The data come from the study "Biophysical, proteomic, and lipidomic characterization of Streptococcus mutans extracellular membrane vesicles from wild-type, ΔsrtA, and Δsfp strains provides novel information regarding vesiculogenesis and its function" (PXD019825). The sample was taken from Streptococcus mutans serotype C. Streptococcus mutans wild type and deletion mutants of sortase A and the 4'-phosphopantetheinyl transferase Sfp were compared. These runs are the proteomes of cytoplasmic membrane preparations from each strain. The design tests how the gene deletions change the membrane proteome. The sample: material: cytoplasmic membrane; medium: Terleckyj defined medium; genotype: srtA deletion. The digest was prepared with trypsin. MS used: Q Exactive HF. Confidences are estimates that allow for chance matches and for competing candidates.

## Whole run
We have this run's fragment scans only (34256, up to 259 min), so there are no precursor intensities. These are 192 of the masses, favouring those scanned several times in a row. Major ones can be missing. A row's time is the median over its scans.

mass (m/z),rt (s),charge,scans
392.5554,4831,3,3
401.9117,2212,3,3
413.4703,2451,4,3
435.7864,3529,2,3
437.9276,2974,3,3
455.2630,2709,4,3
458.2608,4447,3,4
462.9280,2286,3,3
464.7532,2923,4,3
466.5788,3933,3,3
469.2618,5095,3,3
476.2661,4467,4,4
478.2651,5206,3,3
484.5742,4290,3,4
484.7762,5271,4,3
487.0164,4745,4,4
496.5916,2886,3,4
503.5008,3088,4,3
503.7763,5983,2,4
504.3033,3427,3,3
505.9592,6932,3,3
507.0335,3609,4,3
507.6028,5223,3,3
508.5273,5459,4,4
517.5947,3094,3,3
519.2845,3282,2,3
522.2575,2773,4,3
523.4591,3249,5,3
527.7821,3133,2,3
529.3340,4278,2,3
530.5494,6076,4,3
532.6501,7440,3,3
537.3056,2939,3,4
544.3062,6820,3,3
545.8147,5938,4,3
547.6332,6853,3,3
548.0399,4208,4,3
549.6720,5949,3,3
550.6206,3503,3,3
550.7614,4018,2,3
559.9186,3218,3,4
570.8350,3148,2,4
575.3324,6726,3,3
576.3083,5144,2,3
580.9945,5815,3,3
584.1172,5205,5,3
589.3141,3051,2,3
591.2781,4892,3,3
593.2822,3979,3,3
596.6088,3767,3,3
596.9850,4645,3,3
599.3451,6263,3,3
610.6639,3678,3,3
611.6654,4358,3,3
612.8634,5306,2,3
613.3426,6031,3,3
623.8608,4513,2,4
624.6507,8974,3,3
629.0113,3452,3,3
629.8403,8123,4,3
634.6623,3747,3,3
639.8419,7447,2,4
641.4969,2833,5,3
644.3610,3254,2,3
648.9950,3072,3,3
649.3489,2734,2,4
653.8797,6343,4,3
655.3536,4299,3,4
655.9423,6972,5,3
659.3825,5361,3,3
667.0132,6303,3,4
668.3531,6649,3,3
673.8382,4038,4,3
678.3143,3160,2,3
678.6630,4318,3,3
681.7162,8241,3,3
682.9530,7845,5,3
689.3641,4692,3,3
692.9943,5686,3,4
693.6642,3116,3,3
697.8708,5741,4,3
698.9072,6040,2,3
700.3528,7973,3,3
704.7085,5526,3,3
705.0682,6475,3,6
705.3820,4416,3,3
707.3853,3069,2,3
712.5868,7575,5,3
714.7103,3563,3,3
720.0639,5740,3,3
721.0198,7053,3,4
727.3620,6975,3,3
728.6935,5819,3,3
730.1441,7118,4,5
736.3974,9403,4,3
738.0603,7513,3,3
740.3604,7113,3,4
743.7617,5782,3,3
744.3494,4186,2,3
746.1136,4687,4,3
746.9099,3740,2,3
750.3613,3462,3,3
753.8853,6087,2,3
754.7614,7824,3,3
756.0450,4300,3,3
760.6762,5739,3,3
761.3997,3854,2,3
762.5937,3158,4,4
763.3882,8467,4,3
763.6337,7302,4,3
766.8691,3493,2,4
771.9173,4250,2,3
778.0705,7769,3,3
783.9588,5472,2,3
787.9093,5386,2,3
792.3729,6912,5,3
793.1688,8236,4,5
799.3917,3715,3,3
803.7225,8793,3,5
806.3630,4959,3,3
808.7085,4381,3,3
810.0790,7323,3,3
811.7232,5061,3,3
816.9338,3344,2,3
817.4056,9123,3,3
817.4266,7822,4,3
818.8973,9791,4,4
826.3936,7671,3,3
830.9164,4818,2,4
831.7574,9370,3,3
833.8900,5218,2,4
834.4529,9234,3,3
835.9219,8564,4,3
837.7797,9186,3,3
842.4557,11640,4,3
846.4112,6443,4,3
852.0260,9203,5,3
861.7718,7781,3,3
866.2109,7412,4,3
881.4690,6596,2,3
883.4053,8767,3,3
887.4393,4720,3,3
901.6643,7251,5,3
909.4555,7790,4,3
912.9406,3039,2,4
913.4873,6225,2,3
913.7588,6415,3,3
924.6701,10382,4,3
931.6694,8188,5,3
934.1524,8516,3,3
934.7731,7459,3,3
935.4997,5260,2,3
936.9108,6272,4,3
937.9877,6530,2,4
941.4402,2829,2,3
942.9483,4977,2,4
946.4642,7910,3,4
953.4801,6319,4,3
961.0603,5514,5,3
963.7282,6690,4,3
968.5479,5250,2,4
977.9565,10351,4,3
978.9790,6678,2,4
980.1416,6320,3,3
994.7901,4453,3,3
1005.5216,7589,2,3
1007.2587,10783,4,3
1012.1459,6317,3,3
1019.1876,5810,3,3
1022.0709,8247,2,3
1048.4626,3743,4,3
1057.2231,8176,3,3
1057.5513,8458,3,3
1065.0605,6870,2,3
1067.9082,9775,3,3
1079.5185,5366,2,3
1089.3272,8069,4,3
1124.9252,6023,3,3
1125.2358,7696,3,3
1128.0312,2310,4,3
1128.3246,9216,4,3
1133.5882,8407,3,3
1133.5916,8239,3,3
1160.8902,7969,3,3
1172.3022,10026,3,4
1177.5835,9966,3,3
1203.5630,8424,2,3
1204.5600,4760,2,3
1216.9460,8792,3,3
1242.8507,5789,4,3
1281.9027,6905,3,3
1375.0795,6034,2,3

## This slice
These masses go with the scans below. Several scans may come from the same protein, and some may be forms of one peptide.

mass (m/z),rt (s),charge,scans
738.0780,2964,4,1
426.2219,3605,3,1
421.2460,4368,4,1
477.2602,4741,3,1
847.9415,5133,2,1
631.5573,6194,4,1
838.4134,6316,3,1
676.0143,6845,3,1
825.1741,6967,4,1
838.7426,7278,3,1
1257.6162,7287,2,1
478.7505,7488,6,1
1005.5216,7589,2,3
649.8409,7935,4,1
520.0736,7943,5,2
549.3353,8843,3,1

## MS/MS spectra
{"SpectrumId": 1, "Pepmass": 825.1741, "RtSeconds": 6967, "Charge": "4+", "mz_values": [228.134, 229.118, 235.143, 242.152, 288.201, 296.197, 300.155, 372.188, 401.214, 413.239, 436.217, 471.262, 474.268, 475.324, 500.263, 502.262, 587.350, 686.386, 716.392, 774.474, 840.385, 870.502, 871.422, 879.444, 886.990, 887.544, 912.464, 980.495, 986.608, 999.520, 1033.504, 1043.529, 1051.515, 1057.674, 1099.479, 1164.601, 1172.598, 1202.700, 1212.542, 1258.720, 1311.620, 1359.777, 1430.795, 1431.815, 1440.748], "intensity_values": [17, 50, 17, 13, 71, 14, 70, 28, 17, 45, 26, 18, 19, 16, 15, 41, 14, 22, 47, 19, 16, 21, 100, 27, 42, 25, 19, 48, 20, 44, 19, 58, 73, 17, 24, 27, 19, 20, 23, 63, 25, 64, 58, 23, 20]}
Peak annotations: y2 288.201 | y4 474.268 | y5 587.350 | b2 229.118 | b4 413.239
Leading candidate: EVIAFPKNGQGADAMLESPSLVAEQQLADLR
Confidence: possible, 60%

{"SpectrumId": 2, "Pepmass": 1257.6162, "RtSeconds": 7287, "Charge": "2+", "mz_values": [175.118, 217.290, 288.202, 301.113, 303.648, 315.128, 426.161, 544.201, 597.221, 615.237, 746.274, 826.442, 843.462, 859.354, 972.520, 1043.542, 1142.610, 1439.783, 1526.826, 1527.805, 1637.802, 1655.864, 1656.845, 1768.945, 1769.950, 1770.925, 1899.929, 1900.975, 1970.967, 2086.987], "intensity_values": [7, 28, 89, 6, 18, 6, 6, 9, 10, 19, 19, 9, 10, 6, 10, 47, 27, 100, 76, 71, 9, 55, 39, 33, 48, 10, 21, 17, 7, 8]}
Peak annotations: y1 175.118 | y2 288.202 | y7 843.462 | y8 972.520 | y9 1043.542 | y10 1142.610 | y13 1439.783 | y14 1526.826 | y15 1655.864 | y16 1768.945 | b3 301.113 | b6 544.201 | b7 615.237 | b8 746.274 | b9 859.354 | y7-NH3 826.442 | b7-H2O 597.221 | int. GADA 315.128 | y16 13C 1769.950
Leading candidate: N[Deamidated]GQGADAMLESPSLVAEQQLADLR
Confidence: probable, 95%

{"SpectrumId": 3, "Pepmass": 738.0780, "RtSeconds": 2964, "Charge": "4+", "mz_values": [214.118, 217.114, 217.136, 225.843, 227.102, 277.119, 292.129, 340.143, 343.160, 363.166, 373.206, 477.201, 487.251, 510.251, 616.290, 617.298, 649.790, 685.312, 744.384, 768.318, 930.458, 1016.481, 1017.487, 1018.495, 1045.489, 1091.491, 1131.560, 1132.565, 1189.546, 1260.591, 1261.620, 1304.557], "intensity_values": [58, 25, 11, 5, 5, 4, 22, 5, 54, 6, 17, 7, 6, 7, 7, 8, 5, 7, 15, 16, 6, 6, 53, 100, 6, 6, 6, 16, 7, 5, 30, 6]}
Peak annotations: y3 373.206 | y4 487.251 | y5 616.290 | y6 744.384 | y7 930.458 | y8 1045.489 | y10 1189.546 | y11 1304.557 | y19(2+) 1091.491 | b2 292.129 | b3 363.166 | b6 768.318 | b11(2+) 649.790 | b12(2+) 685.312 | int. AMH 340.143 | int. AMHH 477.201
Leading candidate: YQAMHHPFTQGAFEDGSDWKENPEK
Confidence: confident, 99%

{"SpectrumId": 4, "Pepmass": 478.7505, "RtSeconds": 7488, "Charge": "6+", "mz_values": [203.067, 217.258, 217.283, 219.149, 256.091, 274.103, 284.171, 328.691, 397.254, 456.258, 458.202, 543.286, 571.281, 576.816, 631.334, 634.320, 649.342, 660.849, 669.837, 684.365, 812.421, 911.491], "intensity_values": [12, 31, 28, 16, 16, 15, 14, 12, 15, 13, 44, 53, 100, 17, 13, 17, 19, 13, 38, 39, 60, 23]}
Peak annotations: y2 284.171 | y3 397.254 | y5 649.342 | y9(2+) 576.816 | y10(2+) 634.320 | y11(2+) 669.837 | b4 458.202 | b5 571.281 | b6 684.365 | b7 812.421 | b8 911.491 | b8(2+) 456.258 | y5-H2O 631.334 | y11-H2O(2+) 660.849 | a5 543.286 | int. DS 203.067 | int. DSA-H2O 256.091 | int. DSA 274.103
Leading candidate: DREGLLQVFVDSAVADFDKLHDLHK
Confidence: probable, 90%

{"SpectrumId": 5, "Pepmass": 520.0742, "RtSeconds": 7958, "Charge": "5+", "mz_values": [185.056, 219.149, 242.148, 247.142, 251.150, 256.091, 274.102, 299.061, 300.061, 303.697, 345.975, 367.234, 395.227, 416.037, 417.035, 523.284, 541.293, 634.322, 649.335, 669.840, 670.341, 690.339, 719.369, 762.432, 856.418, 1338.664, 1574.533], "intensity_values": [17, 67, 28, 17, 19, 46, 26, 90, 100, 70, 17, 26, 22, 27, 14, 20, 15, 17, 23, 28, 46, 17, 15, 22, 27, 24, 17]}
Compared with scan 4, this peptide measures about 271.12 Da lighter. Shared peaks include that scan's y5, y10(2+) and y11(2+). Shifted by that mass: that scan's b7 to 541.293 (b5 here).
Peak annotations: y5 649.335 | y10(2+) 634.322 | y11 1338.664 | y11(2+) 669.840 | y12(2+) 719.369 | b5 541.293 | b4-H2O 395.227 | b5-H2O 523.284 | int. AVA 242.148 | int. DSA-H2O 256.091 | int. DSA 274.102 | y11(2+) 13C 670.341
Leading candidate: EGLLQVFVDSAVADFDKLHDLHK
Confidence: probable, 90%

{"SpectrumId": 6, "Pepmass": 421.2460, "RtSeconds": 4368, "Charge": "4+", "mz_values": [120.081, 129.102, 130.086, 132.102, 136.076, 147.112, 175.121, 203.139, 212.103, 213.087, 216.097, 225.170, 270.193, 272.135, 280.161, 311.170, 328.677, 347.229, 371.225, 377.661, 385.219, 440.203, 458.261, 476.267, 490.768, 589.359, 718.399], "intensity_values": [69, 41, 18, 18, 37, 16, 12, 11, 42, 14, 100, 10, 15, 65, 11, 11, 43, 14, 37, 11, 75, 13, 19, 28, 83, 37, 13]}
Peak annotations: y1 147.112 | y3 347.229 | y4 476.267 | y5 589.359 | b12(2+) 718.399 | y1-H2O 129.102 | y1-NH3 130.086 | y4-H2O 458.261
Leading candidate: RRNDLIPNLLETVK via the M+1 peak
Confidence: likely, 80%

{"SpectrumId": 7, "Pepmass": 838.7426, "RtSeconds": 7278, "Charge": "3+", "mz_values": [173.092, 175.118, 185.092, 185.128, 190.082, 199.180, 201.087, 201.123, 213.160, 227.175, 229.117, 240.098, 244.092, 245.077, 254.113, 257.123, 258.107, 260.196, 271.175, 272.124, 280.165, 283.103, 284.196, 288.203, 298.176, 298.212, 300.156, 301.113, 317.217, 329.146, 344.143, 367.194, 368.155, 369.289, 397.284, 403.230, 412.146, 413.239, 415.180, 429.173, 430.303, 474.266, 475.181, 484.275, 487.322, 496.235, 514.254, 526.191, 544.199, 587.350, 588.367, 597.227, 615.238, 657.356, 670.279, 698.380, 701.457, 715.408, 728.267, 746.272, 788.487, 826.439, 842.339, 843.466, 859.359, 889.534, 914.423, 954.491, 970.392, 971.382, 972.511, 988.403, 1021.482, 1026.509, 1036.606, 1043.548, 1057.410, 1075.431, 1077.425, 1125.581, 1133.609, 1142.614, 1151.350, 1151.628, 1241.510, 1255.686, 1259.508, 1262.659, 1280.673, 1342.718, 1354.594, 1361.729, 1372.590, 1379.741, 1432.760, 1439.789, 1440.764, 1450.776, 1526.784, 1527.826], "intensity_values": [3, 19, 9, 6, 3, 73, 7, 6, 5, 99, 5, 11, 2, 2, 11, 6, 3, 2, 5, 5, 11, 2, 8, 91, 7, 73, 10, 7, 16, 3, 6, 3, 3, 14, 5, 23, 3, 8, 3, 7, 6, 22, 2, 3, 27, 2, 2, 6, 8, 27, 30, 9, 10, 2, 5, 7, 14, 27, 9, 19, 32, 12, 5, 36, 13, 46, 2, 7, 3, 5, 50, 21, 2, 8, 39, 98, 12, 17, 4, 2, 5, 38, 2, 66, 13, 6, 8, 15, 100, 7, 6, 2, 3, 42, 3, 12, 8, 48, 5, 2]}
The same neutral mass as scan 2, at another charge and at about the same time. Recurring here: that scan's b9, y1, y2, y7, y8, y9, y10 and y13.
Peak annotations: y1 175.118 | y2 288.203 | y3 403.230 | y4 474.266 | y5 587.350 | y6 715.408 | y7 843.466 | y8 972.511 | y9 1043.548 | y10 1142.614 | y11 1255.686 | y12 1342.718 | y13 1439.789 | b3 301.113 | b5 429.173 | b6 544.199 | b7 615.238 | b8 746.272 | b9 859.359 | b10 988.403 | b11 1075.431 | b13 1259.508 | b14 1372.590 | y2-NH3 271.175 | y6-NH3 698.380 | y7-NH3 826.439 | y8-H2O 954.491 | y9-NH3 1026.509 | y10-NH3 1125.581 | b3-H2O 283.103 | b5-NH3 412.146 | b6-H2O 526.191 | b7-H2O 597.227 | b8-H2O 728.267 | b9-NH3 842.339 | b10-H2O 970.392 | b10-NH3 971.382 | b11-H2O 1057.410 | b13-H2O 1241.510 | b14-H2O 1354.594 | int. AE-CO 173.092 | int. SP 185.092 | int. LA 185.128 | int. AE 201.087 | int. SL 201.123 | int. LV 213.160 | int. DL 229.117 | int. EQ-H2O 240.098 | int. GAD 244.092 | int. SPS-H2O 254.113 | int. QQ 257.123 | int. EQ 258.107 | int. SPS 272.124 | int. PSL-H2O 280.165 | int. LVA 284.196 | int. PSL 298.176 | int. VAE 300.156 | int. AEQ 329.146 | int. LVAE 413.239
Leading candidate: N[Deamidated]GQGADAMLESPSLVAEQQLADLR
Confidence: probable, 95%

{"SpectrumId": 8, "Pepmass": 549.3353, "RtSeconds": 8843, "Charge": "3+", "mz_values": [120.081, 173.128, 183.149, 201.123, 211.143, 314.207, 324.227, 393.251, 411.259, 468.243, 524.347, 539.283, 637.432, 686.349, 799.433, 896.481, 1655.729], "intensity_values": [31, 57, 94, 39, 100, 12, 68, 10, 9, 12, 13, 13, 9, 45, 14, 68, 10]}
Peak annotations: y4 468.243 | y5 539.283 | y6 686.349 | y7 799.433 | y8 896.481 | b2 201.123 | b3 314.207 | b4 411.259 | b5 524.347 | b6 637.432 | b4-H2O 393.251 | a2 173.128 | int. IP-CO 183.149 | int. IP 211.143 | int. IIP 324.227 | Imm-F 120.081
Leading candidate: SIIPILIPLFASSFK
Confidence: confident, 99%

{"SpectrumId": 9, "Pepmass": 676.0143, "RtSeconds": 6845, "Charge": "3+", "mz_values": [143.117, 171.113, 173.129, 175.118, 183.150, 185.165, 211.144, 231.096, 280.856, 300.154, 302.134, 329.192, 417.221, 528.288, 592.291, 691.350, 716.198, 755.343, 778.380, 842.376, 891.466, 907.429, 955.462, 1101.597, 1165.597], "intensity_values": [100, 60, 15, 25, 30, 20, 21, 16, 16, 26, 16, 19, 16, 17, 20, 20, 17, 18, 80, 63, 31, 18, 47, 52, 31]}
Peak annotations: y1 175.118 | y5 592.291 | y6 755.343 | y7 842.376 | y8 955.462 | y10 1165.597 | b2 171.113 | b3 300.154 | y3-CH4SO 329.192 | y5-CH4SO 528.288 | y6-CH4SO 691.350 | y7-CH4SO 778.380 | y8-CH4SO 891.466 | y10-CH4SO 1101.597 | a2 143.117 | int. PI-CO 183.150 | int. PI 211.144 | int. TE 231.096 | int. TEA 302.134
Leading candidate: GIELTEAFPIISYAQAM[Oxidation]R
Confidence: probable, 90%

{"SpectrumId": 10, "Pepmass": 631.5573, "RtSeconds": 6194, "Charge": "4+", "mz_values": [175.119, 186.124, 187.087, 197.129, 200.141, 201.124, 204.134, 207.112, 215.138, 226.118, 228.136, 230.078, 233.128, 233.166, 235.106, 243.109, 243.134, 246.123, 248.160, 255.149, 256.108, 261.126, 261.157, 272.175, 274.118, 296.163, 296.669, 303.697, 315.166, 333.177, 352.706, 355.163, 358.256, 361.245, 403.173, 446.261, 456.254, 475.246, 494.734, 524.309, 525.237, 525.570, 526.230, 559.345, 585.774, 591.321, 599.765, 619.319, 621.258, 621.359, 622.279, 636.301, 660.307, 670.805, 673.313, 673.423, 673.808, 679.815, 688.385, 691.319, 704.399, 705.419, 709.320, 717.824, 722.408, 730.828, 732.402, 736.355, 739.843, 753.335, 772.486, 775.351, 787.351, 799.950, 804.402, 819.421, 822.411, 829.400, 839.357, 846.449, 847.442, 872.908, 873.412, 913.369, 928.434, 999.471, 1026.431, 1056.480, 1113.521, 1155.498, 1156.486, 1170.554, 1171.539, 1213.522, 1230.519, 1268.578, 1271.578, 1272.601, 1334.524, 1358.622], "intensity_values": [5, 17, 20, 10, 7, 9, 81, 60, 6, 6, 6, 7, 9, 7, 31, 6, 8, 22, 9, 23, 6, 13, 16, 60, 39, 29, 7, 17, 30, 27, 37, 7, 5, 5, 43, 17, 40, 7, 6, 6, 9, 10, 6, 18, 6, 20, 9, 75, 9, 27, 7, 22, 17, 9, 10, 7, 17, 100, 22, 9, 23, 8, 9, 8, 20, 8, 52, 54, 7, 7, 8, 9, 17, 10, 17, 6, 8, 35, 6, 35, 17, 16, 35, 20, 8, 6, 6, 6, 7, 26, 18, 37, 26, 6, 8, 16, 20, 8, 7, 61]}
Peak annotations: y2 248.160 | y3 361.245 | y4 524.309 | y5 621.359 | y6 722.408 | y12(2+) 739.843 | y13(2+) 775.351 | b4 456.254 | b5 619.319 | b6 732.402 | b7 846.449 | b10(2+) 599.765 | b13(2+) 787.351 | y6-H2O 704.399 | y6-H2O(2+) 352.706 | y12-H2O(2+) 730.828 | a5 591.321
Leading candidate: AIRDYLNQADFIDVETPYLTK, carrying a calcium ion in place of two protons (+37.947 Da) at an undetermined site
Confidence: probable, 90%

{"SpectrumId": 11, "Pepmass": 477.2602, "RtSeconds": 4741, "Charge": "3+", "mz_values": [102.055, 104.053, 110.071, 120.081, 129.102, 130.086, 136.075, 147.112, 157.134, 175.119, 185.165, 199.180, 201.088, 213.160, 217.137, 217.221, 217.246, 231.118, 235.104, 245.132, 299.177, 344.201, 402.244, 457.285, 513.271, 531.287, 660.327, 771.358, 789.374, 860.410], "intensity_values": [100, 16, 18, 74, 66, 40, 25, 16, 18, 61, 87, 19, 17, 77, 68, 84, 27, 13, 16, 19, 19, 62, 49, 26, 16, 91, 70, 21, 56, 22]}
Peak annotations: y1 175.119 | y3 402.244 | y4 531.287 | y5 660.327 | y6 789.374 | y7 860.410 | b2 213.160 | b3 344.201 | b4 457.285 | y4-H2O 513.271 | y6-H2O 771.358 | a2 185.165 | int. AE 201.088 | int. MI-CO 217.137 | int. VM 231.118 | int. MI 245.132 | Imm-E 102.055 | Imm-M 104.053
Leading candidate: LVMILAEEENIR
Confidence: confident, 99%

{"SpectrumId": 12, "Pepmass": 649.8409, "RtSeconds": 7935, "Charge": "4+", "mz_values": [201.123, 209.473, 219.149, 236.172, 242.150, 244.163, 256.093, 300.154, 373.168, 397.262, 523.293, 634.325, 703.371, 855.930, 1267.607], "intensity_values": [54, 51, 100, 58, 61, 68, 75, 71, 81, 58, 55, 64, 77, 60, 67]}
Against scan 4, this peptide measures about 271.12 Da lighter. The peaks in common include scan 4's y3 and y10(2+). Moved by the same mass: scan 4's b5 to 300.154 (b3 here).
Peak annotations: y3 397.262 | y10(2+) 634.325 | y15(2+) 855.930 | b3 300.154 | b5-H2O 523.293 | int. AVA 242.150
Leading candidate: EGLLQVFVDSAVADFDKLHDLHK
Confidence: possible, 60%

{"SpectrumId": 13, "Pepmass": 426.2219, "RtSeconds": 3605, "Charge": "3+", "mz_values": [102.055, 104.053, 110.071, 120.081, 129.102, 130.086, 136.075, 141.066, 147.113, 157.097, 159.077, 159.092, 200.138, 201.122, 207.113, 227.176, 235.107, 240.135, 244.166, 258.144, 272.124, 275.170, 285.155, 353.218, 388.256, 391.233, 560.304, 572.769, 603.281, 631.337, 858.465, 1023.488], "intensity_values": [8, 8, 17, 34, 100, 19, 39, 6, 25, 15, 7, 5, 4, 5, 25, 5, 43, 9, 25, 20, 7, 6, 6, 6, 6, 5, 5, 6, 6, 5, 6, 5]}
Peak annotations: y1 147.113 | y2 275.170 | y3 388.256 | y8 858.465 | b2 157.097 | b3 272.124 | y1-NH3 130.086 | y2-NH3 258.144 | a2 129.102 | int. LI 227.176 | int. GNL 285.155 | Imm-E 102.055 | Imm-F 120.081
Leading candidate: GVDFGEGNLIQK
Confidence: confident, 99%

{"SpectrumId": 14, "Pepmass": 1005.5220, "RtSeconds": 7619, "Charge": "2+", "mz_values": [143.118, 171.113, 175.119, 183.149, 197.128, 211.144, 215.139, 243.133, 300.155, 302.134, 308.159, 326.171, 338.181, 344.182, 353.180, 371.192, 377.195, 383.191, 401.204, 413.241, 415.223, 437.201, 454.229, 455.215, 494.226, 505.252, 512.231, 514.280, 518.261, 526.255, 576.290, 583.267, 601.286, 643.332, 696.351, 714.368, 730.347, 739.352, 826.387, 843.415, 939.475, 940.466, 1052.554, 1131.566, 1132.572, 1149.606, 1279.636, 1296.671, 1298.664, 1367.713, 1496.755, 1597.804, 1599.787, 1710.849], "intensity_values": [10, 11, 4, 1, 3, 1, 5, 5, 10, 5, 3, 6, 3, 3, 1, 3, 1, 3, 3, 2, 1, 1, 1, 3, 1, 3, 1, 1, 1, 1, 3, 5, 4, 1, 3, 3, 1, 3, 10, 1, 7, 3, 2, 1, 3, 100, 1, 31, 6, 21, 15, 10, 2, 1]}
Compared with scan 9, this peptide measures about 15.99 Da lighter. Shared peaks include scan 9's b2, b3 and y1. Moved by the same mass: scan 9's y5 to 576.290, y6 to 739.352, y7 to 826.387, y8 to 939.475, y10 to 1149.606.
Peak annotations: y1 175.119 | y3 377.195 | y4 505.252 | y5 576.290 | y6 739.352 | y7 826.387 | y8 939.475 | y9 1052.554 | y10 1149.606 | y11 1296.671 | y12 1367.713 | y13 1496.755 | y14 1597.804 | b2 171.113 | b3 300.155 | b4 413.241 | b5 514.280 | b6 643.332 | b7 714.368 | y9-NH3(2+) 518.261 | y10-NH3 1132.572 | y11-NH3 1279.636 | b7-H2O 696.351 | b8-H2O 843.415 | b9-H2O 940.466 | a2 143.118 | int. PI-CO 183.149 | int. LT-H2O 197.128 | int. PI 211.144 | int. LT 215.139 | int. IE 243.133 | int. TEA 302.134 | int. ELT-H2O 326.171 | int. ELT 344.182
Leading candidate: GIELTEAFPIISYAQAMR
Confidence: confident, 99%

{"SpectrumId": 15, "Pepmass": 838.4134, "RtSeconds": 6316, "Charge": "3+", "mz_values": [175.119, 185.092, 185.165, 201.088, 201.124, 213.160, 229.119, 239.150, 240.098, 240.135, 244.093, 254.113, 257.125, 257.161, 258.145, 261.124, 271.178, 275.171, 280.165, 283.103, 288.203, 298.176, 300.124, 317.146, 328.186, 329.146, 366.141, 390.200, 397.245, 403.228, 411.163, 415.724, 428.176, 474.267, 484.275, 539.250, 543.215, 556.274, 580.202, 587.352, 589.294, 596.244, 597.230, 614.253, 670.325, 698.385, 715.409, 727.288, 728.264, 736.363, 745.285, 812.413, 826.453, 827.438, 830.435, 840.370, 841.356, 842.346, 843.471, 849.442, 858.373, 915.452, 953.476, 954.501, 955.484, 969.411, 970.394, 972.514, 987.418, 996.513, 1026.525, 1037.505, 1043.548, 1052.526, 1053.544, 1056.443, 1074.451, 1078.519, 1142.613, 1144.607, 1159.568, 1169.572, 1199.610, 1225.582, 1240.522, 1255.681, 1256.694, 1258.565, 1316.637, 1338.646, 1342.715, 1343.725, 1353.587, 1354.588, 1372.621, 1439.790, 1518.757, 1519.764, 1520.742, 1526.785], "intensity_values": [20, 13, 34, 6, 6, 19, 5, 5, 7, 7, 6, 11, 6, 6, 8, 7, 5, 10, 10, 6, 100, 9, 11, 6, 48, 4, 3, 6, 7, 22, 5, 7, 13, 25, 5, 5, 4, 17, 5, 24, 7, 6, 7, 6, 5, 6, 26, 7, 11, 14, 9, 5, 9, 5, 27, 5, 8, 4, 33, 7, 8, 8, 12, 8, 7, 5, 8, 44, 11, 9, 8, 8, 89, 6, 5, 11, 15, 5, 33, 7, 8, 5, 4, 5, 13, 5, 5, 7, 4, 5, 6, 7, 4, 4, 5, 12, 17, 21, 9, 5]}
Relative to scan 7, this peptide measures about 0.99 Da lighter. Recurring here: scan 7's y4, y5, y6, y7, y8, y9, y10 and y13. Moved by the same mass: that scan's b6 to 543.215, b7 to 614.253, b8 to 745.285, b9 to 858.373, b10 to 987.418.
Peak annotations: y1 175.119 | y2 288.203 | y3 403.228 | y4 474.267 | y5 587.352 | y6 715.409 | y7 843.471 | y8 972.514 | y9 1043.548 | y10 1142.613 | y13 1439.790 | b6 543.215 | b7 614.253 | b8 745.285 | b9 858.373 | b10 987.418 | b11 1074.451 | y2-NH3 271.178 | y6-NH3 698.385 | y8-H2O 954.501 | y8-NH3 955.484 | y9-NH3 1026.525 | b3-NH3 283.103 | b5-NH3 411.163 | b7-H2O 596.244 | b7-NH3 597.230 | b8-H2O 727.288 | b8-NH3 728.264 | b9-H2O 840.370 | b9-NH3 841.356 | b10-H2O 969.411 | b10-NH3 970.394 | b11-H2O 1056.443 | b13-H2O 1240.522 | b14-NH3 1354.588 | int. SP 185.092 | int. LV-CO 185.165 | int. AE 201.088 | int. SL 201.124 | int. LV 213.160 | int. DL 229.119 | int. GAD 244.093 | int. QQ 257.125 | int. PSL-H2O 280.165 | int. PSL 298.176 | int. AEQ 329.146 | int. PSLV 397.245
Leading candidate: NGQGADAMLESPSLVAEQQLADLR
Confidence: confident, 99%

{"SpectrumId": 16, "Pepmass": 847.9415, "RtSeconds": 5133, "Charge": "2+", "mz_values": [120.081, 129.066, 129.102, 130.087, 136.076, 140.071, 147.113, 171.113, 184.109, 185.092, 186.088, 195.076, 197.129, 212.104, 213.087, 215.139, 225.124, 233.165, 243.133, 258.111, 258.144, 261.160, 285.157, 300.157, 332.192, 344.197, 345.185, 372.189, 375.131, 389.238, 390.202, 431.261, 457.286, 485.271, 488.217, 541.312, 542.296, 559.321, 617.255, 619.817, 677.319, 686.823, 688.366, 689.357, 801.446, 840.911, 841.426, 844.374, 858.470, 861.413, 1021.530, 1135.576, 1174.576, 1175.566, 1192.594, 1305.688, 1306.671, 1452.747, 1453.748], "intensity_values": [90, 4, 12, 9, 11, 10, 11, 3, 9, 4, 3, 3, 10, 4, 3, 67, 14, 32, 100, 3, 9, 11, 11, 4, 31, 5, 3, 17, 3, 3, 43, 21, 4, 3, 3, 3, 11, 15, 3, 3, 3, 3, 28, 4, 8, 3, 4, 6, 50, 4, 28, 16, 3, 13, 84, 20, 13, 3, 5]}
Peak annotations: y1 147.113 | y3 332.192 | y4 431.261 | y5 559.321 | y6 688.366 | y7 801.446 | y8 858.470 | y9 1021.530 | y10 1135.576 | y11 1192.594 | y12 1305.688 | y13 1452.747 | b2 243.133 | b3 390.202 | y1-H2O 129.102 | y1-NH3 130.087 | y2-NH3 258.144 | y11-H2O 1174.576 | y11-NH3 1175.566 | b2-H2O 225.124 | b3-H2O 372.189 | b4-H2O 485.271 | b5-H2O 542.296 | a2 215.139 | int. IG 171.113 | int. GQ 186.088 | int. LF-CO 233.165 | int. LF 261.160 | int. IGN 285.157 | int. GLE 300.157 | Imm-F 120.081 | Imm-Y 136.076 | y13 13C 1453.748
Leading candidate: ELFIGNYGLEQVGQK
Confidence: confident, 99%

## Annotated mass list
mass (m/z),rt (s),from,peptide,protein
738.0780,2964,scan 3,YQAMHHPFTQGAFEDGSDWKENPEK,aspS1
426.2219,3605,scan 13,GVDFGEGNLIQK,ecfT
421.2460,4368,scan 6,RRNDLIPNLLETVK via the M+1 peak (uncertain),"lemA, if the peptide is right"
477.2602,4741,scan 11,LVMILAEEENIR,a variant or close relative of aspS1
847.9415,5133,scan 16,ELFIGNYGLEQVGQK,aspS1
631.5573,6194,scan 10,"AIRDYLNQADFIDVETPYLTK plus a calcium ion in place of two protons (+37.947 Da), site not determined",aspS1
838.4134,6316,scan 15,NGQGADAMLESPSLVAEQQLADLR,a variant or close relative of aspS1
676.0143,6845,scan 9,GIELTEAFPIISYAQAM[Oxidation]R,aspS1
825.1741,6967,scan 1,EVIAFPKNGQGADAMLESPSLVAEQQLADLR (uncertain),"a variant or close relative of aspS1, if the peptide is right"
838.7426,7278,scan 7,N[Deamidated]GQGADAMLESPSLVAEQQLADLR,a variant or close relative of aspS1
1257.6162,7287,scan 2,N[Deamidated]GQGADAMLESPSLVAEQQLADLR,a variant or close relative of aspS1
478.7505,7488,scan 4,DREGLLQVFVDSAVADFDKLHDLHK,aspS1
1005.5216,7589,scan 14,GIELTEAFPIISYAQAMR,aspS1
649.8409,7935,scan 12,EGLLQVFVDSAVADFDKLHDLHK (uncertain),"aspS1, if the peptide is right"
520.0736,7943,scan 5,EGLLQVFVDSAVADFDKLHDLHK,aspS1
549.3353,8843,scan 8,SIIPILIPLFASSFK,ecfT

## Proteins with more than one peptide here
- Scans 2, 3, 4, 5, 7, 9, 10, 11, 14, 15 and 16: 8 peptides of Aspartate--tRNA(Asp/Asn) ligase (aspS1, Q8DSG3) or of its close relatives. Scans 1 and 12 may belong here too.
- Scans 8 and 13: 2 peptides of Energy-coupling factor transporter transmembrane protein EcfT (ecfT, A0AAX1K1B1). These scans cover residues 185-196 and 199-213 of its 264 residues.